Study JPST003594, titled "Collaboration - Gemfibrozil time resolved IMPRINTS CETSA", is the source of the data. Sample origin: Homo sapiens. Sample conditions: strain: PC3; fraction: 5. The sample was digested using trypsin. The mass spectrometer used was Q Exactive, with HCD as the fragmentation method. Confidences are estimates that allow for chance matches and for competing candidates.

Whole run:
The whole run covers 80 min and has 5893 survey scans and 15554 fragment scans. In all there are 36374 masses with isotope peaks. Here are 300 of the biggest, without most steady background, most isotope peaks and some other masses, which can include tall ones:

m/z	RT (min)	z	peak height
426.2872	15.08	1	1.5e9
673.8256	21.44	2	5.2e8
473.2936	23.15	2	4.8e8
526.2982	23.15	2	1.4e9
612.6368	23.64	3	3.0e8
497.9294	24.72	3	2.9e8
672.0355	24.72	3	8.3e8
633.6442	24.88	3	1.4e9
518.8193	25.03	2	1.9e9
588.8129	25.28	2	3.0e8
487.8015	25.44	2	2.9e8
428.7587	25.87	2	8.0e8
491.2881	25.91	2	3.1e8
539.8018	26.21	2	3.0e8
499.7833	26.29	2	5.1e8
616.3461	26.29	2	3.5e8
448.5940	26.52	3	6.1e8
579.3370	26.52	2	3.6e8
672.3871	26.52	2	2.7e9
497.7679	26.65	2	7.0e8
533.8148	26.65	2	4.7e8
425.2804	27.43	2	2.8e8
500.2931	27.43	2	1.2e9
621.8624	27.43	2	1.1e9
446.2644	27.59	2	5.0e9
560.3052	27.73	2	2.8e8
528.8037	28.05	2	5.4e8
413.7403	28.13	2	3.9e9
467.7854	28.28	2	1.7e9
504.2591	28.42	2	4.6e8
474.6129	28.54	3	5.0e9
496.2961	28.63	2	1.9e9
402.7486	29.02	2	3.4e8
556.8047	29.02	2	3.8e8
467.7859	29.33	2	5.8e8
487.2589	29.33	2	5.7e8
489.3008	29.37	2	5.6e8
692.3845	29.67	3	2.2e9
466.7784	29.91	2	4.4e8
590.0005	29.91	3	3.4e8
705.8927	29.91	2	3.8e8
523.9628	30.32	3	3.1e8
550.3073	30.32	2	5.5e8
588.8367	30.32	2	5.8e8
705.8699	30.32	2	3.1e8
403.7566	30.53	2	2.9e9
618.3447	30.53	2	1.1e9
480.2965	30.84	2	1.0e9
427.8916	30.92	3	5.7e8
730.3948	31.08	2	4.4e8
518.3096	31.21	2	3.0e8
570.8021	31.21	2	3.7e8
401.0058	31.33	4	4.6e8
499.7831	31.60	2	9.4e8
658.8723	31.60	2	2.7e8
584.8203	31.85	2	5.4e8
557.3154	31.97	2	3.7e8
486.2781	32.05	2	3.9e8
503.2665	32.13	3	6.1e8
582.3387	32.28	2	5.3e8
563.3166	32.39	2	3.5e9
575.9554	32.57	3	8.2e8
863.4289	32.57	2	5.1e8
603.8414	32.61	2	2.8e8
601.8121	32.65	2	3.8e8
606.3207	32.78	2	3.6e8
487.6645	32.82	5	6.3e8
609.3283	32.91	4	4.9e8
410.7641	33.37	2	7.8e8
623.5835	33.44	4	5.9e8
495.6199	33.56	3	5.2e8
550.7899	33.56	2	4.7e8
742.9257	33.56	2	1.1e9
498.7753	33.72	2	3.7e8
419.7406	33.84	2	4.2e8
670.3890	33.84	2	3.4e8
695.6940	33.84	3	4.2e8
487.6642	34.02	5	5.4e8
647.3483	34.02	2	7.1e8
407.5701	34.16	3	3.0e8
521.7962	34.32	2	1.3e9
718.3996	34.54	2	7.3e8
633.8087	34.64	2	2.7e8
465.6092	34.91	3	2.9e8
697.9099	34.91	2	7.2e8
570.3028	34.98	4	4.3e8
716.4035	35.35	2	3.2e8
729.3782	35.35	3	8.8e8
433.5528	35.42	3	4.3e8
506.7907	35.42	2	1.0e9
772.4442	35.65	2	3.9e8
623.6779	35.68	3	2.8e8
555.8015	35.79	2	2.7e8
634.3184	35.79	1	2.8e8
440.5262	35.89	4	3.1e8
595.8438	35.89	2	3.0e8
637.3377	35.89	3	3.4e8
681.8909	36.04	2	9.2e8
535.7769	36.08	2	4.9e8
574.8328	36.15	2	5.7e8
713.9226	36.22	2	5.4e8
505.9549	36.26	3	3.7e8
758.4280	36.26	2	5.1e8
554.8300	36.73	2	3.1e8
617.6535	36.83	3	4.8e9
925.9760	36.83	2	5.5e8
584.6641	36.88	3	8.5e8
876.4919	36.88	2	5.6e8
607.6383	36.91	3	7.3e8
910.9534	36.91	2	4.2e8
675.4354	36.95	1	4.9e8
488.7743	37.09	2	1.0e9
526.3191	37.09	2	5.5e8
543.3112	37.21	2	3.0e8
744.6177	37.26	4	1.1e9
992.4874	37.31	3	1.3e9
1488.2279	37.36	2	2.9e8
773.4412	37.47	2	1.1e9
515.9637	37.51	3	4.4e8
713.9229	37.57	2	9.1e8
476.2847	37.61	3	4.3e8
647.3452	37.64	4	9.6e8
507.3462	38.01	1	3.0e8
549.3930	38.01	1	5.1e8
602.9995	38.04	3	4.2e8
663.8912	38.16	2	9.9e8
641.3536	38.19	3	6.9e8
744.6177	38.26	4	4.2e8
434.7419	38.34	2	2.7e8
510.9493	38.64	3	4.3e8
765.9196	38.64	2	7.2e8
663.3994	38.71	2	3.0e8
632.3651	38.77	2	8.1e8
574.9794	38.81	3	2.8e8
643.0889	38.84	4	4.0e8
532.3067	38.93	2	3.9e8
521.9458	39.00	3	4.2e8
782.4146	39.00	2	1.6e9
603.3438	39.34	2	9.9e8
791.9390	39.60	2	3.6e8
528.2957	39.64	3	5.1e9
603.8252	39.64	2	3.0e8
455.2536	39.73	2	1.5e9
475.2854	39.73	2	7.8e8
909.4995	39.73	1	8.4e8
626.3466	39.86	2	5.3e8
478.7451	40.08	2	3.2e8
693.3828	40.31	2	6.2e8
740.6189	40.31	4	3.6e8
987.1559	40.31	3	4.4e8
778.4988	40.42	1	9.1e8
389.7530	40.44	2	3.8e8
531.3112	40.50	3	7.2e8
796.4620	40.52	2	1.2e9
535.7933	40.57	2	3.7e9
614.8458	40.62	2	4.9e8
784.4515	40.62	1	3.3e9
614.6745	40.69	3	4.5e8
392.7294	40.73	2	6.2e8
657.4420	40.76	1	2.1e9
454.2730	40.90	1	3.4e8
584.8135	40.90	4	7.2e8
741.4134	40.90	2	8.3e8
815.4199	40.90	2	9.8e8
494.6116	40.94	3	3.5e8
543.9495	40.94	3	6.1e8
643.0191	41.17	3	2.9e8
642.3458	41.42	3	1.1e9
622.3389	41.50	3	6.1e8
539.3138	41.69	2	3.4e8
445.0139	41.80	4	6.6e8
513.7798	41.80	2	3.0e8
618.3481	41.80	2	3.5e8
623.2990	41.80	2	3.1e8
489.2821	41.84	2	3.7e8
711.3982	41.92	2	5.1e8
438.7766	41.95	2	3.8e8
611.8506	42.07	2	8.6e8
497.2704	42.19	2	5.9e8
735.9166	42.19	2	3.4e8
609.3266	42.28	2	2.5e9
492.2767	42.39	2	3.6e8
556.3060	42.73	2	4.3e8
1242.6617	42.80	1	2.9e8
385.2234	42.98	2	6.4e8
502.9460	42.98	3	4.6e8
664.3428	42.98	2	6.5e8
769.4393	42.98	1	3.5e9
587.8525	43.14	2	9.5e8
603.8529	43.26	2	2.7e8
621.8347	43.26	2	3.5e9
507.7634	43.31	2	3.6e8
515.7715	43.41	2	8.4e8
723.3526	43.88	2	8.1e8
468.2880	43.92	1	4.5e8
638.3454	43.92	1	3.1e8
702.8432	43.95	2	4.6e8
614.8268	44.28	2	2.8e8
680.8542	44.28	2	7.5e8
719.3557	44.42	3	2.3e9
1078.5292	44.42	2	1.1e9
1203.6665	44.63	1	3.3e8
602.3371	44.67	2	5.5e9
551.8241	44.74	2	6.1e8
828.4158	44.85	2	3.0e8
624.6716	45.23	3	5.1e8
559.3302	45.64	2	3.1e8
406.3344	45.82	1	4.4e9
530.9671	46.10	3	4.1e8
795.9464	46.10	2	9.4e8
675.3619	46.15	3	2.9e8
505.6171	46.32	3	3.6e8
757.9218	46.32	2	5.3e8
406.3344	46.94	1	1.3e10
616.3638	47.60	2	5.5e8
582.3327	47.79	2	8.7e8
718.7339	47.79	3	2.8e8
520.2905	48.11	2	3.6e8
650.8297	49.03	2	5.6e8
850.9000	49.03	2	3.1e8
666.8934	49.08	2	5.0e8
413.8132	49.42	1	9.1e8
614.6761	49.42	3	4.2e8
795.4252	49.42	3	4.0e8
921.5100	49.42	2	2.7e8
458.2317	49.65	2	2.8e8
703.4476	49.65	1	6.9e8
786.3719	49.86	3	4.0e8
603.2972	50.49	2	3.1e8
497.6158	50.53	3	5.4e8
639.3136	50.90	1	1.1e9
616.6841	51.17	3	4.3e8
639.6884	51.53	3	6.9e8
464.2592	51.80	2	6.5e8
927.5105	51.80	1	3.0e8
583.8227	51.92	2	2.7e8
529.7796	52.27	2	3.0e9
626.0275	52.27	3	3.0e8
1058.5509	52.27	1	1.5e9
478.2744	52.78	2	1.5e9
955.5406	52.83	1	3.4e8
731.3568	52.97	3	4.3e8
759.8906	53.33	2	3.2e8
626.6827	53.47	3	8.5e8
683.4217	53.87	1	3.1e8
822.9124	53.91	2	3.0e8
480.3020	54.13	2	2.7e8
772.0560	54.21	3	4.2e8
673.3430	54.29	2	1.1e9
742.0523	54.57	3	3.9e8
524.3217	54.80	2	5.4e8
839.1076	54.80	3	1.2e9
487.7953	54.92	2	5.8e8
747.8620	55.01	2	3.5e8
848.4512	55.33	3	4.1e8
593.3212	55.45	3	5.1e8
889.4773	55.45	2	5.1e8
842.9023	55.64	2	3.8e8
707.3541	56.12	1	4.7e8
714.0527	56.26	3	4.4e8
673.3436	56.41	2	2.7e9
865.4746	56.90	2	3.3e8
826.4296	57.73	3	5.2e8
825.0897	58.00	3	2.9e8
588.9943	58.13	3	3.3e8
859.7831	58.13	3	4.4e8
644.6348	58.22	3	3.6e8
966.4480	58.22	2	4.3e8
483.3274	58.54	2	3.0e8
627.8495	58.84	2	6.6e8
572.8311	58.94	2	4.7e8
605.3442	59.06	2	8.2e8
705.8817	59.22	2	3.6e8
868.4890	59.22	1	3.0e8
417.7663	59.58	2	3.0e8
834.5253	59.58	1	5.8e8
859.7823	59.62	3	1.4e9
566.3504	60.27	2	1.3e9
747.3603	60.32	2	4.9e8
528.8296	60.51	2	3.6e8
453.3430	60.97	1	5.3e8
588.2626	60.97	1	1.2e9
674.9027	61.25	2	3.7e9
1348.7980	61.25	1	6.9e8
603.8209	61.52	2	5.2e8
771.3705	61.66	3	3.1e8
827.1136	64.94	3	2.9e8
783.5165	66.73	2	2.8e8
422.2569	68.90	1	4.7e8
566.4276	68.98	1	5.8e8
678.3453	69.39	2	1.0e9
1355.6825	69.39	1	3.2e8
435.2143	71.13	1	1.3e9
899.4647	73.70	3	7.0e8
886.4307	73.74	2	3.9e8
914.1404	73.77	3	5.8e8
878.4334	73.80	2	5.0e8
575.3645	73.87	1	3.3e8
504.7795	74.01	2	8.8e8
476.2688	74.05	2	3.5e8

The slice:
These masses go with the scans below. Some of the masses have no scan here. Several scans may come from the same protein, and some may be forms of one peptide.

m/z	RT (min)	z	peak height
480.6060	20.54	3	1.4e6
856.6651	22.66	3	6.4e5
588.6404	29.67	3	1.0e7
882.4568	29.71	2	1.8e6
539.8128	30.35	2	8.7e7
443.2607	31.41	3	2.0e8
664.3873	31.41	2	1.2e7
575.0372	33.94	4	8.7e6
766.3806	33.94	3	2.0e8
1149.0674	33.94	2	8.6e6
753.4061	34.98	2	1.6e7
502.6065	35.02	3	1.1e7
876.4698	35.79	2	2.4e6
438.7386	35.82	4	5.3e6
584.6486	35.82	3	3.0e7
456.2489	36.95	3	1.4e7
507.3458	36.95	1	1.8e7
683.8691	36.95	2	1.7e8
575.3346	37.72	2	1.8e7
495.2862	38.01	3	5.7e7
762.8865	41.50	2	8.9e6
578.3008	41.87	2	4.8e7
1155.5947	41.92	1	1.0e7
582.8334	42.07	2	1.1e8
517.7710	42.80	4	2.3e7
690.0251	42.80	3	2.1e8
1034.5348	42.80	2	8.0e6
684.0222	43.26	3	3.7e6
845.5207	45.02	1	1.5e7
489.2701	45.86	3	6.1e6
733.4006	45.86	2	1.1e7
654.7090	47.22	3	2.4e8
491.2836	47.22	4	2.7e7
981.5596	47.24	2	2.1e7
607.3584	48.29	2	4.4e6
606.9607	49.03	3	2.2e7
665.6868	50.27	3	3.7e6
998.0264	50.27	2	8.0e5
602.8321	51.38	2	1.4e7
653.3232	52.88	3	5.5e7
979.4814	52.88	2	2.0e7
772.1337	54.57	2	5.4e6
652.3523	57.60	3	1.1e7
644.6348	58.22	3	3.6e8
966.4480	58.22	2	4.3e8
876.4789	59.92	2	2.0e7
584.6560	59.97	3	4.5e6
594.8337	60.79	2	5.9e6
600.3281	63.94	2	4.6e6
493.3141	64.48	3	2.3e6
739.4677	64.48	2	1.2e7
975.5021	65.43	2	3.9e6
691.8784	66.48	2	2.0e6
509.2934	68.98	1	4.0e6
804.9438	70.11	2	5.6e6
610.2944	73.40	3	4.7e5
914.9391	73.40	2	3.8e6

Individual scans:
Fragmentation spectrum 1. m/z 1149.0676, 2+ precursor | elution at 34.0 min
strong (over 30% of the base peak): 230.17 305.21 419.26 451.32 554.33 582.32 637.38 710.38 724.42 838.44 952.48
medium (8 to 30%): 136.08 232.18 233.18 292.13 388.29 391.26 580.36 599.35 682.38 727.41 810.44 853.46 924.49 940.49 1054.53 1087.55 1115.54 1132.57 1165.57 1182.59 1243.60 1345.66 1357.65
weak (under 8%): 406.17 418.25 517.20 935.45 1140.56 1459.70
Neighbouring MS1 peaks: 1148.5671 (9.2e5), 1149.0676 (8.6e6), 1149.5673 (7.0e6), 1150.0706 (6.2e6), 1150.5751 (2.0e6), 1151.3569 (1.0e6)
Likeliest peptide: (+304.21)-NYQQNYQNSESGEK(+304.21) (99%)
Interpreted peaks: 451.32 (y1); 580.36 (y2); 637.38 (y3); 724.42 (y4); 853.46 (y5); 940.49 (y6); 1054.53 (y7); 1182.59 (y8); 1345.66 (y9); 1459.70 (y10); 419.26 (b1); 582.32 (b2); 710.38 (b3); 838.44 (b4); 952.48 (b5); 1115.54 (b6); 1243.60 (b7); 1357.65 (b8); 1165.57 (y8-NH3); 935.45 (b5-NH3); 391.26 (a1); 554.33 (a2); 682.38 (a3); 810.44 (a4); 924.49 (a5); 1087.55 (a6); 1140.56 (precursor-NH3^2); 292.13 (int. YQ); 406.17 (int. QNY); 136.08 (imm Y); 305.21 (tag ion)

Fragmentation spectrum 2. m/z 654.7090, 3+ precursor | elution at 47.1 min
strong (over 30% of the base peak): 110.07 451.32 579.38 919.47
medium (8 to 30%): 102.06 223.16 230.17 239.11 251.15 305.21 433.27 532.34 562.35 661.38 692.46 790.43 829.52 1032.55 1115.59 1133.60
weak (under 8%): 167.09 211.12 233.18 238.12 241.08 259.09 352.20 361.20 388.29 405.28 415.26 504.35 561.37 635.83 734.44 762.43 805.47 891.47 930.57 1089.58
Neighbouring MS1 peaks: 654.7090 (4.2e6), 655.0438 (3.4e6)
Likeliest peptide: (+304.21)-QVEEELTHLQK(+304.21) (99%)
Interpreted peaks: 451.32 (y1); 579.38 (y2); 692.46 (y3); 829.52 (y4); 415.26 (y4^2); 930.57 (y5); 433.27 (b1); 532.34 (b2); 661.38 (b3); 790.43 (b4); 919.47 (b5); 1032.55 (b6); 1133.60 (b7); 635.83 (b8^2); 561.37 (y2-H2O); 562.35 (y2-NH3); 1115.59 (b7-H2O); 405.28 (a1); 504.35 (a2); 762.43 (a4); 891.47 (a5); 211.12 (int. TH-CO); 223.16 (int. HL-CO); 239.11 (int. TH); 241.08 (int. EE-H2O); 251.15 (int. HL); 259.09 (int. EE); 352.20 (int. LTH); 102.06 (imm E); 110.07 (imm H); 305.21 (tag ion)

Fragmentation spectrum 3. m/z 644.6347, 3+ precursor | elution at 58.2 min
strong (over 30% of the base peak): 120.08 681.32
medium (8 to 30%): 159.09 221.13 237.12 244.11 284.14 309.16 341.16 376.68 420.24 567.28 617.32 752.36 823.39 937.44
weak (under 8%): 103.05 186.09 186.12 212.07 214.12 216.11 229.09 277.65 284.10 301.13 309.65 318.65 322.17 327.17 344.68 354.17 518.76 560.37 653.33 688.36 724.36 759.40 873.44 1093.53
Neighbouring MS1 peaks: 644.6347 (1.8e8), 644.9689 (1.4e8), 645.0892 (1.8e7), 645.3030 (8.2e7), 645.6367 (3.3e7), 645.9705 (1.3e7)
Likeliest peptide: (+304.21)-DM(+15.99)NAANVGWNNSTFA (99%)
Interpreted peaks: 237.12 (y2); 420.24 (b1); 567.28 (b2); 681.32 (b3); 752.36 (b4); 823.39 (b5); 937.44 (b6); 1093.53 (b8); 617.32 (b3-CH4SO); 688.36 (b4-CH4SO); 759.40 (b5-CH4SO); 873.44 (b6-CH4SO); 653.33 (a3); 724.36 (a4); 186.09 (int. NA); 186.12 (int. NV-CO); 214.12 (int. NV); 216.11 (int. GW-CO); 229.09 (int. NN); 244.11 (int. GW); 301.13 (int. WN); 120.08 (imm F); 159.09 (imm W)

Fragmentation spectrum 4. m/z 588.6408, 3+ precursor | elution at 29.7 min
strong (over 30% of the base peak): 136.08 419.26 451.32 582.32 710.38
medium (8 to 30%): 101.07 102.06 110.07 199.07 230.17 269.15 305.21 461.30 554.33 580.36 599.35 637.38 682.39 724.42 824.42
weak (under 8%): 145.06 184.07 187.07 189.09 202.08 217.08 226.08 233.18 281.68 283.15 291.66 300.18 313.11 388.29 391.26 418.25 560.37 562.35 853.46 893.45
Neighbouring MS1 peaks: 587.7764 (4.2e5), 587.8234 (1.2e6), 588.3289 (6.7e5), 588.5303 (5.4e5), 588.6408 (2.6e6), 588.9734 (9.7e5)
Against scan 1, this peptide measures about 533.22 Da lighter. The peaks in common include that scan's b1, b2, b3, y1, y2, y3, y4 and y5. Moved by the same mass: scan 1's b8 to 824.42 (b4 here).
Likeliest peptide: (+304.21)-NYQNSESGEK(+304.21) (99%)
Interpreted peaks: 451.32 (y1); 580.36 (y2); 637.38 (y3); 724.42 (y4); 853.46 (y5); 419.26 (b1); 582.32 (b2); 710.38 (b3); 824.42 (b4); 562.35 (y2-H2O); 281.68 (y2-H2O^2); 893.45 (b5-H2O); 391.26 (a1); 554.33 (a2); 682.39 (a3); 145.06 (int. SG); 184.07 (int. NS-H2O); 187.07 (int. GE); 189.09 (int. SE-CO); 199.07 (int. SE-H2O); 202.08 (int. NS); 217.08 (int. SE); 101.07 (imm Q); 102.06 (imm E); 136.08 (imm Y); 305.21 (tag ion)

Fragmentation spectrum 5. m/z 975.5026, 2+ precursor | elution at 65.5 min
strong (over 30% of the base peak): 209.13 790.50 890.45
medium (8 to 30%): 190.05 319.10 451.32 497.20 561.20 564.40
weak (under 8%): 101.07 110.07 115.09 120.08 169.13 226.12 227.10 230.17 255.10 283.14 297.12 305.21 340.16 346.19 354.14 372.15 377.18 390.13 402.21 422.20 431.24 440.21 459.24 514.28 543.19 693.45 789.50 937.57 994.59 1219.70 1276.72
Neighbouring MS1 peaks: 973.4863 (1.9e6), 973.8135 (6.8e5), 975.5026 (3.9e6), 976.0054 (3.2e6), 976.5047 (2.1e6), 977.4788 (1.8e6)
Likeliest peptide: (+42.01)-M(+15.99)EANGLGPQGFPELK(+304.21) (99%)
Interpreted peaks: 451.32 (y1); 564.40 (y2); 693.45 (y3); 790.50 (y4); 937.57 (y5); 994.59 (y6); 1219.70 (y8); 1276.72 (y9); 190.05 (b1); 319.10 (b2); 390.13 (b3); 561.20 (b5); 255.10 (b2-CH4SO); 497.20 (b5-CH4SO); 543.19 (b5-H2O); 226.12 (int. PQ); 227.10 (int. PE); 283.14 (int. GPQ); 340.16 (int. GPQG); 372.15 (int. EANG); 101.07 (imm Q); 120.08 (imm F); 305.21 (tag ion)

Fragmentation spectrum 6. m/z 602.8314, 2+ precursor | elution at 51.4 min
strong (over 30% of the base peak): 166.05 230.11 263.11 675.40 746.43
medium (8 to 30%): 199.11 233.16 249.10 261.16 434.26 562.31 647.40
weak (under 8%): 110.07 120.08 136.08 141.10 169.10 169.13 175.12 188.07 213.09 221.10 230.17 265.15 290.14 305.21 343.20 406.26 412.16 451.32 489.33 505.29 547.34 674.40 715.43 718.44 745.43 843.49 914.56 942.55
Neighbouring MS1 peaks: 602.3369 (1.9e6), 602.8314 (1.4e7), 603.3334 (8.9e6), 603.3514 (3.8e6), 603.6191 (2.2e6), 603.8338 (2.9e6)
Likeliest peptide: (+304.21)-EAGLAPVPM(+15.99) (99%)
Interpreted peaks: 166.05 (y1); 263.11 (y2); 434.26 (b1); 505.29 (b2); 562.31 (b3); 675.40 (b4); 746.43 (b5); 843.49 (b6); 942.55 (b7); 199.11 (y2-CH4SO); 406.26 (a1); 647.40 (a4); 718.44 (a5); 914.56 (a7); 141.10 (int. AP-CO); 169.10 (int. AP); 305.21 (tag ion)

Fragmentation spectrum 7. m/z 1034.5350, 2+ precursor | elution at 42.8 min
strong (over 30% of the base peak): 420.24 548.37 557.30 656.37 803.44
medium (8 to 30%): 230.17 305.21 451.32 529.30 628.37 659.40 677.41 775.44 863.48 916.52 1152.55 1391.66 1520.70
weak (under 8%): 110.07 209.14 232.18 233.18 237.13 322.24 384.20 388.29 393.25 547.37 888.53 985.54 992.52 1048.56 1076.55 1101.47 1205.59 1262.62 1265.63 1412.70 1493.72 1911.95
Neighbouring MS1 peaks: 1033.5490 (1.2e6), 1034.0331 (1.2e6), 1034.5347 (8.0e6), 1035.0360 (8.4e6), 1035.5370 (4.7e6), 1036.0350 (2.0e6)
Likeliest peptide: (+304.21)-DHVFLC(+57.02)EGEEPK(+304.21) (99%)
Interpreted peaks: 451.32 (y1); 548.37 (y2); 677.41 (y3); 863.48 (y5); 992.52 (y6); 1152.55 (y7); 1265.63 (y8); 1412.70 (y9); 420.24 (b1); 557.30 (b2); 656.37 (b3); 803.44 (b4); 916.52 (b5); 1076.55 (b6); 1205.59 (b7); 1262.62 (b8); 1391.66 (b9); 1520.70 (b10); 659.40 (y3-H2O); 529.30 (a2); 628.37 (a3); 775.44 (a4); 888.53 (a5); 1048.56 (a6); 209.14 (int. HV-CO); 237.13 (int. HV); 384.20 (int. HVF); 110.07 (imm H); 305.21 (tag ion)

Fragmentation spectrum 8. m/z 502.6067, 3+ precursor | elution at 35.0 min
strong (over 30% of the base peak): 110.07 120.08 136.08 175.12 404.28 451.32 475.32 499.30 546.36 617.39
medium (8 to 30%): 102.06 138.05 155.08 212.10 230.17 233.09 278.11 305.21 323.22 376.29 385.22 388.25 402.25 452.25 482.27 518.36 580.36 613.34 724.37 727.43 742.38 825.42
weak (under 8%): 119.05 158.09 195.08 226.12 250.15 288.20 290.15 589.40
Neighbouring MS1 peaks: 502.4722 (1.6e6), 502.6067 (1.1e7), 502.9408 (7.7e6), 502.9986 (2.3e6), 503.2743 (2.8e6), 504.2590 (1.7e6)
Likeliest peptide: (+304.21)-VAAAM(+15.99)ENPNLR (99%)
Interpreted peaks: 175.12 (y1); 288.20 (y2); 402.25 (y3); 499.30 (y4); 250.15 (y4^2); 613.34 (y5); 742.38 (y6); 404.28 (b1); 475.32 (b2); 546.36 (b3); 617.39 (b4); 158.09 (y1-NH3); 385.22 (y3-NH3); 482.27 (y4-NH3); 724.37 (y6-H2O); 825.42 (y7-CH4SO); 376.29 (a1); 518.36 (a3); 589.40 (a4); 212.10 (int. NP); 102.06 (imm E); 305.21 (tag ion)

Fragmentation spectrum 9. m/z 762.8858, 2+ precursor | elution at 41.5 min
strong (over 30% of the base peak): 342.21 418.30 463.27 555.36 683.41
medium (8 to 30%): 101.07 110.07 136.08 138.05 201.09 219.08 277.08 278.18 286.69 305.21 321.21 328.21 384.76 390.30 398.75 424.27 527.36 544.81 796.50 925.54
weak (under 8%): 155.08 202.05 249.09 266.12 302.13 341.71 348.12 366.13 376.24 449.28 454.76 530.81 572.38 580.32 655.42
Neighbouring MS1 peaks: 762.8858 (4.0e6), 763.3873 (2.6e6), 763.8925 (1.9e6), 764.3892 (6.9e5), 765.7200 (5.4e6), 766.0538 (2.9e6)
Likeliest peptide: (+304.21)-IHQIEYAM(+15.99)EA (99%)
Interpreted peaks: 366.13 (y3); 418.30 (b1); 555.36 (b2); 683.41 (b3); 796.50 (b4); 925.54 (b5); 463.27 (b5^2); 544.81 (b6^2); 580.32 (b7^2); 201.09 (y2-H2O); 302.13 (y3-CH4SO); 348.12 (y3-H2O); 454.76 (b5-NH3^2); 390.30 (a1); 527.36 (a2); 655.42 (a3); 219.08 (int. AM(+15.99)); 249.09 (int. M(+15.99)E-CO); 266.12 (int. HQ); 277.08 (int. M(+15.99)E); 101.07 (imm Q); 110.07 (imm H); 136.08 (imm Y); 305.21 (tag ion)

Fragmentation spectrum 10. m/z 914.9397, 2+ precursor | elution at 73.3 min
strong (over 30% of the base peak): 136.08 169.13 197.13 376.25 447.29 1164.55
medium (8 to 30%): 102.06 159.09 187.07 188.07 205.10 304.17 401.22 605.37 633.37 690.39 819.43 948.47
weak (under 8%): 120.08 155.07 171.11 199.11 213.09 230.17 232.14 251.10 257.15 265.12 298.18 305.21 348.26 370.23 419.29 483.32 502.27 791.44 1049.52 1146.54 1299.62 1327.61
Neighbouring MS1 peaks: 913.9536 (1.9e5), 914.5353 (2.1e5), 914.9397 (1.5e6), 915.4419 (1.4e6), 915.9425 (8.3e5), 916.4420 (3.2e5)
Likeliest peptide: (+304.21)-AAWGEETDYTPVW (99%)
Interpreted peaks: 205.10 (y1); 304.17 (y2); 401.22 (y3); 502.27 (y4); 376.25 (b1); 447.29 (b2); 633.37 (b3); 690.39 (b4); 819.43 (b5); 948.47 (b6); 1049.52 (b7); 1164.55 (b8); 1327.61 (b9); 1146.54 (b8-H2O); 348.26 (a1); 419.29 (a2); 605.37 (a3); 791.44 (a5); 1299.62 (a9); 169.13 (int. PV-CO); 171.11 (int. TP-CO); 187.07 (int. GE); 197.13 (int. PV); 199.11 (int. TP); 265.12 (int. YT); 298.18 (int. TPV); 102.06 (imm E); 136.08 (imm Y); 159.09 (imm W); 305.21 (tag ion)

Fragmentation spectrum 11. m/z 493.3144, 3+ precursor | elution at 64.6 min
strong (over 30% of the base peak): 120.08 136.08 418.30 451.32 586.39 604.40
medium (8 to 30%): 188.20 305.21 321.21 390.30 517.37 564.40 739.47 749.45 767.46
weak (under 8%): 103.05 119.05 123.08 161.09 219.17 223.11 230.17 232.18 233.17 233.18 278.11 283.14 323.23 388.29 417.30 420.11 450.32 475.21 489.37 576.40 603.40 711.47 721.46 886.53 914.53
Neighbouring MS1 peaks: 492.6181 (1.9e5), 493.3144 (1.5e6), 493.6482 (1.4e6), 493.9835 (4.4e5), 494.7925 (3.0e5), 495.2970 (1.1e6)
Likeliest peptide: (+304.21)-LVSYFIK(+304.21) (99%)
Interpreted peaks: 451.32 (y1); 564.40 (y2); 711.47 (y3); 418.30 (b1); 517.37 (b2); 604.40 (b3); 767.46 (b4); 914.53 (b5); 586.39 (b3-H2O); 749.45 (b4-H2O); 390.30 (a1); 489.37 (a2); 576.40 (a3); 886.53 (a5); 739.47 (precursor^2); 120.08 (imm F); 136.08 (imm Y); 305.21 (tag ion)

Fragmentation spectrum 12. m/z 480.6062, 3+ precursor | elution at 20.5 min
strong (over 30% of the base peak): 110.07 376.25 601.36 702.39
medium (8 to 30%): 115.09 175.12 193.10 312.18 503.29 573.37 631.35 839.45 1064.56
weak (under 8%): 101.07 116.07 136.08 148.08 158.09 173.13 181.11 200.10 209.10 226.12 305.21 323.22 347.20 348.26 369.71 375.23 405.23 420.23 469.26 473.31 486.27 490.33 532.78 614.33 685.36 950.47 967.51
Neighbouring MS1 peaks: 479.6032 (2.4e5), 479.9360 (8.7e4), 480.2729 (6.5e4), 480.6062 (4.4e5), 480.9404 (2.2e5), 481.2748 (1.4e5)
Likeliest peptide: (+304.21)-APQHAQQSIR (99%)
Interpreted peaks: 175.12 (y1); 375.23 (y3); 503.29 (y4); 631.35 (y5); 702.39 (y6); 839.45 (y7); 420.23 (y7^2); 967.51 (y8); 1064.56 (y9); 532.78 (y9^2); 376.25 (b1); 473.31 (b2); 601.36 (b3); 369.71 (b4^2); 405.23 (b5^2); 469.26 (b6^2); 158.09 (y1-NH3); 486.27 (y4-NH3); 614.33 (y5-NH3); 685.36 (y6-NH3); 950.47 (y8-NH3); 348.26 (a1); 573.37 (a3); 181.11 (int. HA-CO); 200.10 (int. AQ); 209.10 (int. HA); 226.12 (int. PQ); 101.07 (imm Q); 110.07 (imm H); 305.21 (tag ion)

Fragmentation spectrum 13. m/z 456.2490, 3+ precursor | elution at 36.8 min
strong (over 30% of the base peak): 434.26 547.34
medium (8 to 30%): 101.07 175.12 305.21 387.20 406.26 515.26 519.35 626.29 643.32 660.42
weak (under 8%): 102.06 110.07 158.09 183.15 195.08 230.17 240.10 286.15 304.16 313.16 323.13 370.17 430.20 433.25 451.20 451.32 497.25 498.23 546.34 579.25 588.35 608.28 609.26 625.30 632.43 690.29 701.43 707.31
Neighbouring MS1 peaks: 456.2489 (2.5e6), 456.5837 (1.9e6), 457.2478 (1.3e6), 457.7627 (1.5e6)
Likeliest peptide: (+304.21)-ELLQQM(+15.99)ER (99%)
Interpreted peaks: 175.12 (y1); 304.16 (y2); 451.20 (y3); 579.25 (y4); 707.31 (y5); 434.26 (b1); 547.34 (b2); 660.42 (b3); 158.09 (y1-NH3); 286.15 (y2-H2O); 387.20 (y3-CH4SO); 515.26 (y4-CH4SO); 643.32 (y5-CH4SO); 690.29 (y5-NH3); 406.26 (a1); 519.35 (a2); 632.43 (a3); 101.07 (imm Q); 102.06 (imm E); 305.21 (tag ion)

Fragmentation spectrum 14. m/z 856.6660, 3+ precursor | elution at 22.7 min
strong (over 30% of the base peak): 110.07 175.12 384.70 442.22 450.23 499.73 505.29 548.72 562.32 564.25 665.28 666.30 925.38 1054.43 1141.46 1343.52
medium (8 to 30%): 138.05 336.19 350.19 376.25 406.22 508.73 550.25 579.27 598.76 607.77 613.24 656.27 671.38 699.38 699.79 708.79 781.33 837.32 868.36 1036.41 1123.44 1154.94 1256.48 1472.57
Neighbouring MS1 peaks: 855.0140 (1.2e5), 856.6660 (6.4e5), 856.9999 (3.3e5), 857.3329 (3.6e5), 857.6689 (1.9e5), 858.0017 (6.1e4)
Likeliest peptide: (+304.21)-AEGHS(+79.97)DDESDSEGSDSESTSR (99%)
Interpreted peaks: 175.12 (y1); 450.23 (y4); 579.27 (y5); 666.30 (y6); 781.33 (y7); 868.36 (y8); 925.38 (y9); 1054.43 (y10); 1141.46 (y11); 1256.48 (y12); 1343.52 (y13); 1472.57 (y14); 376.25 (b1); 505.29 (b2); 562.32 (b3); 699.38 (b4); 350.19 (b4^2); 548.72 (b7^2); 613.24 (b8^2); 1036.41 (y10-H2O); 1123.44 (y11-H2O); 384.70 (b5-H3PO4^2); 442.22 (b6-H3PO4^2); 499.73 (b7-H3PO4^2); 564.25 (b8-H3PO4^2); 607.77 (b9-H3PO4^2); 665.28 (b10-H3PO4^2); 708.79 (b11-H3PO4^2); 671.38 (a4); 110.07 (imm H)

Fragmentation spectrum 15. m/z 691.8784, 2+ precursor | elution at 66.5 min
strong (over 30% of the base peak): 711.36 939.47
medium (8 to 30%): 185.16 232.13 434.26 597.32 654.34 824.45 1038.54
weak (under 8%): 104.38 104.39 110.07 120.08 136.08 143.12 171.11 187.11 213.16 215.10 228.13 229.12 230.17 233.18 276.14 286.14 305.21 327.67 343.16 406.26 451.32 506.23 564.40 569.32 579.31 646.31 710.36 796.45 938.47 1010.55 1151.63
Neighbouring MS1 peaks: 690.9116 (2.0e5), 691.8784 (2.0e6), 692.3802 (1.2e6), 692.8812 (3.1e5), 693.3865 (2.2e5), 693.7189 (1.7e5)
Likeliest peptide: (+304.21)-EYGGLDVLVN (99%)
Interpreted peaks: 232.13 (y2); 434.26 (b1); 597.32 (b2); 654.34 (b3); 711.36 (b4); 824.45 (b5); 939.47 (b6); 1038.54 (b7); 1151.63 (b8); 215.10 (y2-NH3); 579.31 (b2-H2O); 406.26 (a1); 569.32 (a2); 796.45 (a5); 1010.55 (a7); 143.12 (int. GL-CO); 171.11 (int. GL); 185.16 (int. VL-CO); 213.16 (int. VL); 228.13 (int. GGL); 229.12 (int. LD); 286.14 (int. GLD); 343.16 (int. GGLD); 136.08 (imm Y); 305.21 (tag ion)

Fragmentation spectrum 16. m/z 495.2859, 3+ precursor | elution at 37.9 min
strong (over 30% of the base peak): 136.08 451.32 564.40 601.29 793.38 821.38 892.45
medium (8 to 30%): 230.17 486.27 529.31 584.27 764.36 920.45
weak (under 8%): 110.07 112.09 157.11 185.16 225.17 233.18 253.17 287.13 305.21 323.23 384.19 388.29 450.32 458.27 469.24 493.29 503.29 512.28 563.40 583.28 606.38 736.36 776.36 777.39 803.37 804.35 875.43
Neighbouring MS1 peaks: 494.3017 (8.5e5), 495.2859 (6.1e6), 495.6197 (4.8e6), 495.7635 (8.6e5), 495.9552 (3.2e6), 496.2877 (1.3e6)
Likeliest peptide: RLSEDYGVLK(+304.21) (99%)
Interpreted peaks: 451.32 (y1); 564.40 (y2); 486.27 (b4); 601.29 (b5); 764.36 (b6); 821.38 (b7); 920.45 (b8); 253.17 (b2-NH3); 469.24 (b4-NH3); 583.28 (b5-H2O); 584.27 (b5-NH3); 803.37 (b7-H2O); 804.35 (b7-NH3); 458.27 (a4); 736.36 (a6); 793.38 (a7); 892.45 (a8); 112.09 (imm R-NH3); 136.08 (imm Y); 305.21 (tag ion)

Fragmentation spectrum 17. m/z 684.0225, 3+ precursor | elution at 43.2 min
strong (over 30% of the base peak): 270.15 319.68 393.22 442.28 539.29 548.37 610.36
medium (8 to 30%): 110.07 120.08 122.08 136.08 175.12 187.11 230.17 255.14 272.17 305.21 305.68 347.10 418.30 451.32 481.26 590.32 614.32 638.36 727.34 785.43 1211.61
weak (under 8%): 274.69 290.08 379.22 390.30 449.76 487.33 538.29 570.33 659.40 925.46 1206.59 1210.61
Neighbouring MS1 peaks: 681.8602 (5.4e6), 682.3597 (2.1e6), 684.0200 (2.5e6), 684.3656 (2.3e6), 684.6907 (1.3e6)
Against scan 7, the neutral mass is about 18.01 Da lighter. The peaks in common include that scan's y1 and y2. Shifted by that mass: scan 7's b2 to 539.29, b3 to 638.36, b4 to 785.43.
Likeliest peptide: (+304.21)-D(-18.01)HVFLC(+57.02)EGEEPK(+304.21) (90%)
Interpreted peaks: 451.32 (y1); 548.37 (y2); 274.69 (y2^2); 539.29 (b2); 270.15 (b2^2); 638.36 (b3); 319.68 (b3^2); 785.43 (b4); 393.22 (b4^2); 449.76 (b5^2); 659.40 (y3-H2O); 610.36 (a3); 290.08 (int. C(+57.02)E); 347.10 (int. C(+57.02)EG); 110.07 (imm H); 120.08 (imm F); 305.21 (tag ion)

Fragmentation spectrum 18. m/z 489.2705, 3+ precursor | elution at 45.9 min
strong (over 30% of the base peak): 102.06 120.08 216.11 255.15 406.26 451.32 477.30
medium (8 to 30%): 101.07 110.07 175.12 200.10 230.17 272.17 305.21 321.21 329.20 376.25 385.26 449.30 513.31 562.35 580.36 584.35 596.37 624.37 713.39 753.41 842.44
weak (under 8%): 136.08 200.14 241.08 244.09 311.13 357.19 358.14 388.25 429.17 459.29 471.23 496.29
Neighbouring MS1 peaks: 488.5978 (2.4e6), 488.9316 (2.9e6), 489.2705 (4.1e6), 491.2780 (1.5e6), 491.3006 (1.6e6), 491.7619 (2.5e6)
Likeliest peptide: (+304.21)-TAFEEAQLPR (99%)
Interpreted peaks: 175.12 (y1); 272.17 (y2); 385.26 (y3); 513.31 (y4); 584.35 (y5); 713.39 (y6); 842.44 (y7); 406.26 (b1); 477.30 (b2); 624.37 (b3); 753.41 (b4); 255.15 (y2-NH3); 496.29 (y4-NH3); 459.29 (b2-H2O); 449.30 (a2); 596.37 (a3); 200.10 (int. AQ); 101.07 (imm Q); 102.06 (imm E); 120.08 (imm F); 305.21 (tag ion)

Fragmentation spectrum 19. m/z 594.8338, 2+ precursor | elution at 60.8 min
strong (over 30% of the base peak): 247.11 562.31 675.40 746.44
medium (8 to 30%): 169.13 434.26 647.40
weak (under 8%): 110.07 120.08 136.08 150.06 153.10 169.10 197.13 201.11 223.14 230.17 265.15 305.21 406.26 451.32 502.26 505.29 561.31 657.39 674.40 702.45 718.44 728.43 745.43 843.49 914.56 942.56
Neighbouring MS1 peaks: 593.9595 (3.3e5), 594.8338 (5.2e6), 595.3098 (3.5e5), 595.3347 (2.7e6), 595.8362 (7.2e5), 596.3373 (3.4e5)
Against scan 6, this peptide measures about 16.00 Da lighter. The peaks in common include scan 6's b1, b2, b3, b4, b5, b6 and b7. Shifted by that mass: that scan's y1 to 150.06, y2 to 247.11.
Likeliest peptide: (+304.21)-EAGLAPVPM (99%)
Interpreted peaks: 150.06 (y1); 247.11 (y2); 434.26 (b1); 505.29 (b2); 562.31 (b3); 675.40 (b4); 746.44 (b5); 843.49 (b6); 942.56 (b7); 657.39 (b4-H2O); 728.43 (b5-H2O); 406.26 (a1); 647.40 (a4); 718.44 (a5); 914.56 (a7); 169.10 (int. AP); 169.13 (int. PV-CO); 197.13 (int. PV); 305.21 (tag ion)

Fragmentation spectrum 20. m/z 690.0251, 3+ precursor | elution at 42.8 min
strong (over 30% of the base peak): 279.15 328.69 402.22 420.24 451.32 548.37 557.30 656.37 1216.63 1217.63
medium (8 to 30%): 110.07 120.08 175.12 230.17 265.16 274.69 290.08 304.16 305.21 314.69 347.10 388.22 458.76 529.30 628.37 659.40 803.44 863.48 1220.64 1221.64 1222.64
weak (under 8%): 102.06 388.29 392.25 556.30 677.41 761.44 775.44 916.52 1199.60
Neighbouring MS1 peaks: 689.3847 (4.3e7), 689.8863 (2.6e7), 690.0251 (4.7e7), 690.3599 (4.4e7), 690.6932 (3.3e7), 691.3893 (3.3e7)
The same neutral mass as scan 7, in a different charge state and at about the same time. The peaks in common include that scan's b2, b3, b4, b5, y1, y2, y3 and y5.
Likeliest peptide: (+304.21)-DHVFLC(+57.02)EGEEPK(+304.21) (99%)
Interpreted peaks: 451.32 (y1); 548.37 (y2); 274.69 (y2^2); 677.41 (y3); 863.48 (y5); 420.24 (b1); 557.30 (b2); 279.15 (b2^2); 656.37 (b3); 328.69 (b3^2); 803.44 (b4); 402.22 (b4^2); 916.52 (b5); 458.76 (b5^2); 659.40 (y3-H2O); 392.25 (a1); 529.30 (a2); 628.37 (a3); 775.44 (a4); 290.08 (int. C(+57.02)E); 347.10 (int. C(+57.02)EG); 102.06 (imm E); 110.07 (imm H); 120.08 (imm F); 305.21 (tag ion)

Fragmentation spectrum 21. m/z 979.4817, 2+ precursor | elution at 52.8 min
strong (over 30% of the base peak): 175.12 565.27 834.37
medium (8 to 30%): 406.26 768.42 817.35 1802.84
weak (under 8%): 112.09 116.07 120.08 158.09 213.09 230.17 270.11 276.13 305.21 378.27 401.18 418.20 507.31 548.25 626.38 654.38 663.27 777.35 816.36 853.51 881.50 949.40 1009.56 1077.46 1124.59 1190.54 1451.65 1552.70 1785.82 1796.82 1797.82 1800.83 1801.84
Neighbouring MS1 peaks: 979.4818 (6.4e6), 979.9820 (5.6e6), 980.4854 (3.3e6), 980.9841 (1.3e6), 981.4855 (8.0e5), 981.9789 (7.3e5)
Likeliest peptide: (+304.21)-TTFNIQDGPDFQDR (99%)
Interpreted peaks: 175.12 (y1); 418.20 (y3); 565.27 (y4); 777.35 (y6); 834.37 (y7); 949.40 (y8); 1077.46 (y9); 1190.54 (y10); 1451.65 (y12); 1552.70 (y13); 406.26 (b1); 507.31 (b2); 654.38 (b3); 768.42 (b4); 881.50 (b5); 1009.56 (b6); 1124.59 (b7); 158.09 (y1-NH3); 401.18 (y3-NH3); 548.25 (y4-NH3); 663.27 (y5-NH3); 816.36 (y7-H2O); 817.35 (y7-NH3); 378.27 (a1); 626.38 (a3); 853.51 (a5); 213.09 (int. PD); 270.11 (int. DGP); 276.13 (int. FQ); 112.09 (imm R-NH3); 120.08 (imm F); 305.21 (tag ion)

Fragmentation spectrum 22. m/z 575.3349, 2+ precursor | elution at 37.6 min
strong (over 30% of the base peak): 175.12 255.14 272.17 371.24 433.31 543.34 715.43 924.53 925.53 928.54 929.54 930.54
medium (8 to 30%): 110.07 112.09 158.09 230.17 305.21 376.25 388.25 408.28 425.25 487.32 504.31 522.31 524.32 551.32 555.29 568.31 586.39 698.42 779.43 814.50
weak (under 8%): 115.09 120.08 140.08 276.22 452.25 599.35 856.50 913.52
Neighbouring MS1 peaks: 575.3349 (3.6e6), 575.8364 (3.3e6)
Likeliest peptide: (+304.21)-M(+15.99)VVEVPR (99%)
Interpreted peaks: 175.12 (y1); 272.17 (y2); 371.24 (y3); 599.35 (y5); 698.42 (y6); 452.25 (b1); 551.32 (b2); 779.43 (b4); 158.09 (y1-NH3); 255.14 (y2-NH3); 487.32 (b2-CH4SO); 586.39 (b3-CH4SO); 715.43 (b4-CH4SO); 814.50 (b5-CH4SO); 543.34 (precursor-CH4SO^2); 112.09 (imm R-NH3); 305.21 (tag ion)

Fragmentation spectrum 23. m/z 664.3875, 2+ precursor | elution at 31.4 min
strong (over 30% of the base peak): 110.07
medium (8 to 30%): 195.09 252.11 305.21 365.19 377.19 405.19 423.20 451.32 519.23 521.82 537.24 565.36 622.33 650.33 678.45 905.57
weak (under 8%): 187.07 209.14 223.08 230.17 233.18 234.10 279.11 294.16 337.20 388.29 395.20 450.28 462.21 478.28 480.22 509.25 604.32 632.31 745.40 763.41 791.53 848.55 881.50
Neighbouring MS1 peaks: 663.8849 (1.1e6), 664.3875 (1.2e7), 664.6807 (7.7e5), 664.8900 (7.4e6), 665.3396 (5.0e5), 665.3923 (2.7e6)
Likeliest peptide: EGVHGGLINK(+304.21) (99%)
Interpreted peaks: 451.32 (y1); 565.36 (y2); 678.45 (y3); 791.53 (y4); 848.55 (y5); 905.57 (y6); 521.82 (y7^2); 187.07 (b2); 423.20 (b4); 480.22 (b5); 537.24 (b6); 650.33 (b7); 763.41 (b8); 405.19 (b4-H2O); 462.21 (b5-H2O); 519.23 (b6-H2O); 632.31 (b7-H2O); 745.40 (b8-H2O); 395.20 (a4); 509.25 (a6); 622.33 (a7); 195.09 (int. HG); 252.11 (int. HGG); 294.16 (int. GVH); 365.19 (int. HGGL); 110.07 (imm H); 305.21 (tag ion)

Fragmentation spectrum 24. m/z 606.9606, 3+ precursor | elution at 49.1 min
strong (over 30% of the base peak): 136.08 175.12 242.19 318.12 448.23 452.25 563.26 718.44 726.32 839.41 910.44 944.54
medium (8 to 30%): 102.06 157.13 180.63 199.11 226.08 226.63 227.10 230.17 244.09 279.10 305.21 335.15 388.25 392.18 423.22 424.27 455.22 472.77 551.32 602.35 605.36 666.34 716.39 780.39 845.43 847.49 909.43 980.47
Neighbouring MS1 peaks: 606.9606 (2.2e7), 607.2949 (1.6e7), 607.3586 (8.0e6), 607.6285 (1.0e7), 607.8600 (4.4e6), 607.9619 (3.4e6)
Likeliest peptide: (+304.21)-GM(+31.99)PTGEAMVAFESR (40%); alternatively something else (60%)
Interpreted peaks: 175.12 (y1); 839.41 (y7); 910.44 (y8); 780.39 (b5); 909.43 (b6); 980.47 (b7); 102.06 (imm E); 305.21 (tag ion)

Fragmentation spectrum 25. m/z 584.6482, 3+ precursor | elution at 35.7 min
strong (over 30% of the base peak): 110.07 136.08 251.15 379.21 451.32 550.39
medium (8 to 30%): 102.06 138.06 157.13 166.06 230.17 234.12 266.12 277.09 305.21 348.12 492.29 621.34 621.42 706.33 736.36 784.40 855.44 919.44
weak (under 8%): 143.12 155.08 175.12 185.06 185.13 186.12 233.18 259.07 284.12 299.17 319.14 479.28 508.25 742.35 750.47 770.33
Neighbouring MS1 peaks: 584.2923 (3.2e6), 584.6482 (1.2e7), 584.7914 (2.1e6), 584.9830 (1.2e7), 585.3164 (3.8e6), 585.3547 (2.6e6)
Likeliest peptide: IHQIEYAM(+15.99)EAVK(+304.21) (99%)
Interpreted peaks: 451.32 (y1); 550.39 (y2); 621.42 (y3); 750.47 (y4); 251.15 (b2); 379.21 (b3); 492.29 (b4); 621.34 (b5); 784.40 (b6); 855.44 (b7); 259.07 (int. M(+15.99)E-H2O); 266.12 (int. HQ); 277.09 (int. M(+15.99)E); 348.12 (int. AM(+15.99)E); 508.25 (int. HQIE); 102.06 (imm E); 110.07 (imm H); 136.08 (imm Y); 305.21 (tag ion)

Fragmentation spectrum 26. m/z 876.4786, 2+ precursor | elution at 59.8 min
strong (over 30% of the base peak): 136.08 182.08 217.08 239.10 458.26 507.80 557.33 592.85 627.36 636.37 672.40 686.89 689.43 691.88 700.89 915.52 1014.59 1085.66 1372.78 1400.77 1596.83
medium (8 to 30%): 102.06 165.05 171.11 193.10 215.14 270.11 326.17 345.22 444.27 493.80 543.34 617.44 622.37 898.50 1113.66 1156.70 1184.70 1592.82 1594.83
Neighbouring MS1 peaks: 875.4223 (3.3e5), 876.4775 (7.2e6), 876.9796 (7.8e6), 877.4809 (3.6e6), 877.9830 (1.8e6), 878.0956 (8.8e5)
Likeliest peptide: (+304.21)-LRDPEVVASELGY (99%)
Interpreted peaks: 182.08 (y1); 239.10 (y2); 689.43 (b3); 915.52 (b5); 1014.59 (b6); 507.80 (b6^2); 1113.66 (b7); 557.33 (b7^2); 1184.70 (b8); 592.85 (b8^2); 636.37 (b9^2); 1400.77 (b10); 700.89 (b10^2); 672.40 (b3-NH3); 898.50 (b5-NH3); 627.36 (b9-H2O^2); 691.88 (b10-H2O^2); 1085.66 (a7); 1156.70 (a8); 1372.78 (a10); 171.11 (int. VA); 217.08 (int. SE); 326.17 (int. PEV); 102.06 (imm E); 136.08 (imm Y)

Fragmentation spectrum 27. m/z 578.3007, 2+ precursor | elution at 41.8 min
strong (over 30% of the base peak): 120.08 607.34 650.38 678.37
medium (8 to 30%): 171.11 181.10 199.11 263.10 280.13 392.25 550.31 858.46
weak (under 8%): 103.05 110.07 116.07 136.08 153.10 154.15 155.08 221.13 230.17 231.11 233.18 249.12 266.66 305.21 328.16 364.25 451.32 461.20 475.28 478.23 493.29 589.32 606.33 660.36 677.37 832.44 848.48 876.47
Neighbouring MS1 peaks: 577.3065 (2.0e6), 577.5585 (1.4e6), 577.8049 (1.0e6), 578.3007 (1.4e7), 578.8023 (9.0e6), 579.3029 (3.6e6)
Likeliest peptide: (+304.21)-STGGAPTFN (99%)
Interpreted peaks: 280.13 (y2); 478.23 (y4); 392.25 (b1); 493.29 (b2); 550.31 (b3); 607.34 (b4); 678.37 (b5); 876.47 (b7); 263.10 (y2-NH3); 461.20 (y4-NH3); 475.28 (b2-H2O); 589.32 (b4-H2O); 660.36 (b5-H2O); 858.46 (b7-H2O); 364.25 (a1); 650.38 (a5); 848.48 (a7); 171.11 (int. PT-CO); 181.10 (int. PT-H2O); 199.11 (int. PT); 221.13 (int. TF-CO); 231.11 (int. TF-H2O); 249.12 (int. TF); 120.08 (imm F); 305.21 (tag ion)

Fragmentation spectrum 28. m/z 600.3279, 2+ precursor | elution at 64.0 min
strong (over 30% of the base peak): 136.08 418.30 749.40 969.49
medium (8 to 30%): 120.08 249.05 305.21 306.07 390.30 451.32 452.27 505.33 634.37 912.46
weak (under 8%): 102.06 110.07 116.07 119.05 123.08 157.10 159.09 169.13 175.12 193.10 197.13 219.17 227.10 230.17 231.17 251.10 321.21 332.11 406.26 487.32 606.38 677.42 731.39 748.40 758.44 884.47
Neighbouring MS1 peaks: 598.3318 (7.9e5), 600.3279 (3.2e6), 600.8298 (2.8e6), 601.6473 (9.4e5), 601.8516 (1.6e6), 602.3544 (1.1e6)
Likeliest peptide: (+304.21)-LSEDYGVL (99%)
Interpreted peaks: 231.17 (y2); 418.30 (b1); 505.33 (b2); 634.37 (b3); 749.40 (b4); 912.46 (b5); 969.49 (b6); 487.32 (b2-H2O); 731.39 (b4-H2O); 390.30 (a1); 606.38 (a3); 884.47 (a5); 157.10 (int. GV); 332.11 (int. SED); 102.06 (imm E); 136.08 (imm Y); 305.21 (tag ion)

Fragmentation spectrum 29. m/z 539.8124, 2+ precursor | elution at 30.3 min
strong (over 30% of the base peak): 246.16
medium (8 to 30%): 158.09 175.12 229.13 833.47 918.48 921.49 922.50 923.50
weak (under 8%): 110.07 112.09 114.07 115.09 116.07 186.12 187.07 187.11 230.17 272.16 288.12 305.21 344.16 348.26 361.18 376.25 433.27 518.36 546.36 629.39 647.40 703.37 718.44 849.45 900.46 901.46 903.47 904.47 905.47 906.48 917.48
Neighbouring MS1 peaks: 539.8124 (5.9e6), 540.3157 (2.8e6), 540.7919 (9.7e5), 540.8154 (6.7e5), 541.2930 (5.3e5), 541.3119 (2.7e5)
Likeliest peptide: (+304.21)-AGLTADAR (99%)
Interpreted peaks: 175.12 (y1); 246.16 (y2); 361.18 (y3); 703.37 (y7); 376.25 (b1); 433.27 (b2); 546.36 (b3); 647.40 (b4); 718.44 (b5); 833.47 (b6); 158.09 (y1-NH3); 229.13 (y2-NH3); 344.16 (y3-NH3); 629.39 (b4-H2O); 348.26 (a1); 518.36 (a3); 187.07 (int. AD); 272.16 (int. GLT); 288.12 (int. TAD); 112.09 (imm R-NH3); 305.21 (tag ion)

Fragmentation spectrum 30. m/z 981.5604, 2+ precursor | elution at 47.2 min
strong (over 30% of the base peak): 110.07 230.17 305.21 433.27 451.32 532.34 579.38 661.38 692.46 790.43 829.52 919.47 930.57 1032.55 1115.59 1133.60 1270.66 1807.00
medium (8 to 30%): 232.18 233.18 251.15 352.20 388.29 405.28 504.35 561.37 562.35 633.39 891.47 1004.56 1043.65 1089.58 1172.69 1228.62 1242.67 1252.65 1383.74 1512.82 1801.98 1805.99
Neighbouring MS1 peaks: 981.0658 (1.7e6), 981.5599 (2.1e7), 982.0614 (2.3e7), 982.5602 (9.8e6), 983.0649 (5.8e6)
The same neutral mass as scan 2, at another charge and at about the same time. Shared peaks include that scan's b5, b6, b7, y1, y2, y3, y4 and y5.
Likeliest peptide: (+304.21)-QVEEELTHLQK(+304.21) (99%)
Interpreted peaks: 451.32 (y1); 579.38 (y2); 692.46 (y3); 829.52 (y4); 930.57 (y5); 1043.65 (y6); 1172.69 (y7); 433.27 (b1); 532.34 (b2); 661.38 (b3); 790.43 (b4); 919.47 (b5); 1032.55 (b6); 1133.60 (b7); 1270.66 (b8); 1383.74 (b9); 561.37 (y2-H2O); 562.35 (y2-NH3); 1512.82 (y10-NH3); 1115.59 (b7-H2O); 1252.65 (b8-H2O); 405.28 (a1); 504.35 (a2); 633.39 (a3); 891.47 (a5); 1004.56 (a6); 1242.67 (a8); 251.15 (int. HL); 352.20 (int. LTH); 110.07 (imm H); 305.21 (tag ion)

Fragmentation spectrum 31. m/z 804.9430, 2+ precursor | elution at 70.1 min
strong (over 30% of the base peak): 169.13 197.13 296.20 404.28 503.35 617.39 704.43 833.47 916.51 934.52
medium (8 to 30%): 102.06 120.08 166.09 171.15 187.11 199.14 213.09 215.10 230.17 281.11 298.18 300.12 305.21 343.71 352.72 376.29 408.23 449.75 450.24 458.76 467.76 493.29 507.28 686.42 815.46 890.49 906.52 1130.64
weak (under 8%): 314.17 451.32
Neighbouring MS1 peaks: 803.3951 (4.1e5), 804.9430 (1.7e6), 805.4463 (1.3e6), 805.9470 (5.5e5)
Likeliest peptide: (+304.21)-VVNSETPVVVDF (99%)
Interpreted peaks: 166.09 (y1); 281.11 (y2); 404.28 (b1); 503.35 (b2); 617.39 (b3); 704.43 (b4); 833.47 (b5); 934.52 (b6); 1130.64 (b8); 686.42 (b4-H2O); 815.46 (b5-H2O); 916.51 (b6-H2O); 376.29 (a1); 906.52 (a6); 169.13 (int. PV-CO); 171.15 (int. VV-CO); 187.11 (int. VD-CO); 197.13 (int. PV); 199.14 (int. VV); 215.10 (int. VD); 296.20 (int. PVV); 298.18 (int. TPV); 314.17 (int. VVD); 102.06 (imm E); 120.08 (imm F); 305.21 (tag ion)

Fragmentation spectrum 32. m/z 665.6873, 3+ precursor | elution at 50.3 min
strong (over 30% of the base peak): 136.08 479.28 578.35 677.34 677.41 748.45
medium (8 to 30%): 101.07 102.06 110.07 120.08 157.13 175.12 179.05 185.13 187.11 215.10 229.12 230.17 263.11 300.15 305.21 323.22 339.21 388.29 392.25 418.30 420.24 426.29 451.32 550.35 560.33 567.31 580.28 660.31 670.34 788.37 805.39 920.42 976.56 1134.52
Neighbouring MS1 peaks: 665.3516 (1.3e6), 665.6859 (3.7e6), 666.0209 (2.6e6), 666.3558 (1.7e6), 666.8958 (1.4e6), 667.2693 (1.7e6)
Likeliest peptide: (+304.21)-SSVVALDVDQPGANYR (99%)
Interpreted peaks: 175.12 (y1); 580.28 (y5); 677.34 (y6); 805.39 (y7); 920.42 (y8); 1134.52 (y10); 392.25 (b1); 479.28 (b2); 578.35 (b3); 677.41 (b4); 748.45 (b5); 976.56 (b7); 660.31 (y6-NH3); 788.37 (y7-NH3); 560.33 (b3-H2O); 550.35 (a3); 157.13 (int. AL-CO); 185.13 (int. AL); 187.11 (int. SV); 215.10 (int. DV); 229.12 (int. LD); 300.15 (int. ALD); 101.07 (imm Q); 136.08 (imm Y); 305.21 (tag ion)

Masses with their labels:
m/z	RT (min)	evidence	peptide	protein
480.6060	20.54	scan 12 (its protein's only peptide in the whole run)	(+304.21)-APQHAQQSIR	CCNA2 (rests on one peptide)
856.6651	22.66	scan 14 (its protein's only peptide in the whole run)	(+304.21)-AEGHS(+79.97)DDESDSEGSDSESTSR	STK26 (rests on one peptide)
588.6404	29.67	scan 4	(+304.21)-NYQNSESGEK(+304.21)	YBX1
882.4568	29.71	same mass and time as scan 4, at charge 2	(+304.21)-NYQNSESGEK(+304.21)	YBX1
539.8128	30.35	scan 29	(+304.21)-AGLTADAR	PSMA1 (or a close relative)
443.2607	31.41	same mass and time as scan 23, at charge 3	EGVHGGLINK(+304.21)	PFN1
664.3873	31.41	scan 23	EGVHGGLINK(+304.21)	PFN1
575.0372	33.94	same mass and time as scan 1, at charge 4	(+304.21)-NYQQNYQNSESGEK(+304.21)	YBX1
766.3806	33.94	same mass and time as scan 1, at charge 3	(+304.21)-NYQQNYQNSESGEK(+304.21)	YBX1
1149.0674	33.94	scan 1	(+304.21)-NYQQNYQNSESGEK(+304.21)	YBX1
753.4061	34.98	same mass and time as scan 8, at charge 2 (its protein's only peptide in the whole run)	(+304.21)-VAAAM(+15.99)ENPNLR	CIAO2A (rests on one peptide)
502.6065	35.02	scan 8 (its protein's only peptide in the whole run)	(+304.21)-VAAAM(+15.99)ENPNLR	CIAO2A (rests on one peptide)
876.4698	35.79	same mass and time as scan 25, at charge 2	IHQIEYAM(+15.99)EAVK(+304.21)	PSMA1
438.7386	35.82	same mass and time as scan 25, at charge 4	IHQIEYAM(+15.99)EAVK(+304.21)	PSMA1
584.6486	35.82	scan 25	IHQIEYAM(+15.99)EAVK(+304.21)	PSMA1
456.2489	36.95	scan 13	(+304.21)-ELLQQM(+15.99)ER	LANCL1
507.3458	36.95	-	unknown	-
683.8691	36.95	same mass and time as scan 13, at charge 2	(+304.21)-ELLQQM(+15.99)ER	LANCL1
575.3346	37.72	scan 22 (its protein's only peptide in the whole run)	(+304.21)-M(+15.99)VVEVPR	PPA1 (rests on one peptide)
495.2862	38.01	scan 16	RLSEDYGVLK(+304.21)	PRDX2
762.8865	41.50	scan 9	(+304.21)-IHQIEYAM(+15.99)EA	PSMA1
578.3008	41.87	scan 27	(+304.21)-STGGAPTFN	PFN1
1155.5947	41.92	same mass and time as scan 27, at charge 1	(+304.21)-STGGAPTFN	PFN1
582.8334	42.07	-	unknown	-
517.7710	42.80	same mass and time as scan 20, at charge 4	(+304.21)-DHVFLC(+57.02)EGEEPK(+304.21)	JPT2
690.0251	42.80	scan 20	(+304.21)-DHVFLC(+57.02)EGEEPK(+304.21)	JPT2
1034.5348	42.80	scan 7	(+304.21)-DHVFLC(+57.02)EGEEPK(+304.21)	JPT2
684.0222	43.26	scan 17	(+304.21)-D(-18.01)HVFLC(+57.02)EGEEPK(+304.21)	JPT2
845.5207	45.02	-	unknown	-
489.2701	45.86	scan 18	(+304.21)-TAFEEAQLPR	CCDC124
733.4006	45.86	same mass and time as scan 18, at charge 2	(+304.21)-TAFEEAQLPR	CCDC124
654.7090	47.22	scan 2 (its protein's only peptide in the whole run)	(+304.21)-QVEEELTHLQK(+304.21)	TPM4 (rests on one peptide)
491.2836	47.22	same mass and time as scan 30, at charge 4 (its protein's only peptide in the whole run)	(+304.21)-QVEEELTHLQK(+304.21)	TPM4 (rests on one peptide)
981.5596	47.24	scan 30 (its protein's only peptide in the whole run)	(+304.21)-QVEEELTHLQK(+304.21)	TPM4 (rests on one peptide)
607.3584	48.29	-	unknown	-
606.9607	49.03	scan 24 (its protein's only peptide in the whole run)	(+304.21)-GM(+31.99)PTGEAMVAFESR (only a guess)	RBM12, if the peptide is right (rests on one peptide)
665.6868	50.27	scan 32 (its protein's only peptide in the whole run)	(+304.21)-SSVVALDVDQPGANYR	ZNF217 (rests on one peptide)
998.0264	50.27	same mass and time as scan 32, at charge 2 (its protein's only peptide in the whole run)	(+304.21)-SSVVALDVDQPGANYR	ZNF217 (rests on one peptide)
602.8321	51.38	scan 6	(+304.21)-EAGLAPVPM(+15.99)	UROD
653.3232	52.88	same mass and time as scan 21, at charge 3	(+304.21)-TTFNIQDGPDFQDR	TXN2
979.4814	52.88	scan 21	(+304.21)-TTFNIQDGPDFQDR	TXN2
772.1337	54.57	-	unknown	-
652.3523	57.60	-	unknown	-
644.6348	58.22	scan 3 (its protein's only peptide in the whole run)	(+304.21)-DM(+15.99)NAANVGWNNSTFA	MIF (rests on one peptide)
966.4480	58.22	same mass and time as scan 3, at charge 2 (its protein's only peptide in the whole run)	(+304.21)-DM(+15.99)NAANVGWNNSTFA	MIF (rests on one peptide)
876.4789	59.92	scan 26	(+304.21)-LRDPEVVASELGY	UROD
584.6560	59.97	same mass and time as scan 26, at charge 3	(+304.21)-LRDPEVVASELGY	UROD
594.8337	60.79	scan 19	(+304.21)-EAGLAPVPM	UROD
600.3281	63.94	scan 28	(+304.21)-LSEDYGVL	PRDX2
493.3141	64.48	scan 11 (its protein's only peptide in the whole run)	(+304.21)-LVSYFIK(+304.21)	UPP1 (rests on one peptide)
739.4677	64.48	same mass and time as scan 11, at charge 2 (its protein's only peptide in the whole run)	(+304.21)-LVSYFIK(+304.21)	UPP1 (rests on one peptide)
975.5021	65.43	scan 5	(+42.01)-M(+15.99)EANGLGPQGFPELK(+304.21)	UROD
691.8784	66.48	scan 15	(+304.21)-EYGGLDVLVN	CBR1
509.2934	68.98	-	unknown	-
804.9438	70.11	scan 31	(+304.21)-VVNSETPVVVDF	TXN2
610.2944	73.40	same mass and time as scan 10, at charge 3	(+304.21)-AAWGEETDYTPVW	UROD
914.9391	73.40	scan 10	(+304.21)-AAWGEETDYTPVW	UROD

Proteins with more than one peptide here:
- Scans 1 and 4: 2 peptides of Y-box-binding protein 1 (YBX1, P67809). These scans cover residues 157-170 of its 324 residues.
- Scans 5, 6, 10, 19 and 26: 4 peptides of Uroporphyrinogen decarboxylase (UROD, P06132). These scans cover residues 1-15, 22-34, 121-133 and 250-258 of its 367 residues.
- Scans 9, 25 and 29: 3 peptides of Proteasome subunit alpha type-1 (PSMA1, P25786). These scans cover residues 19-30 and 75-82 of its 263 residues. 1 of the peptides could also come from a close relative.
- Scans 16 and 28: 2 peptides of Peroxiredoxin-2 (PRDX2, P32119). These scans cover residues 110-119 of its 198 residues.
- Scans 21 and 31: 2 peptides of Thioredoxin, mitochondrial (TXN2, Q99757). These scans cover residues 60-85 of its 166 residues.
- Scans 23 and 27: 2 peptides of Profilin-1 (PFN1, P07737). These scans cover residues 92-100 and 117-126 of its 140 residues.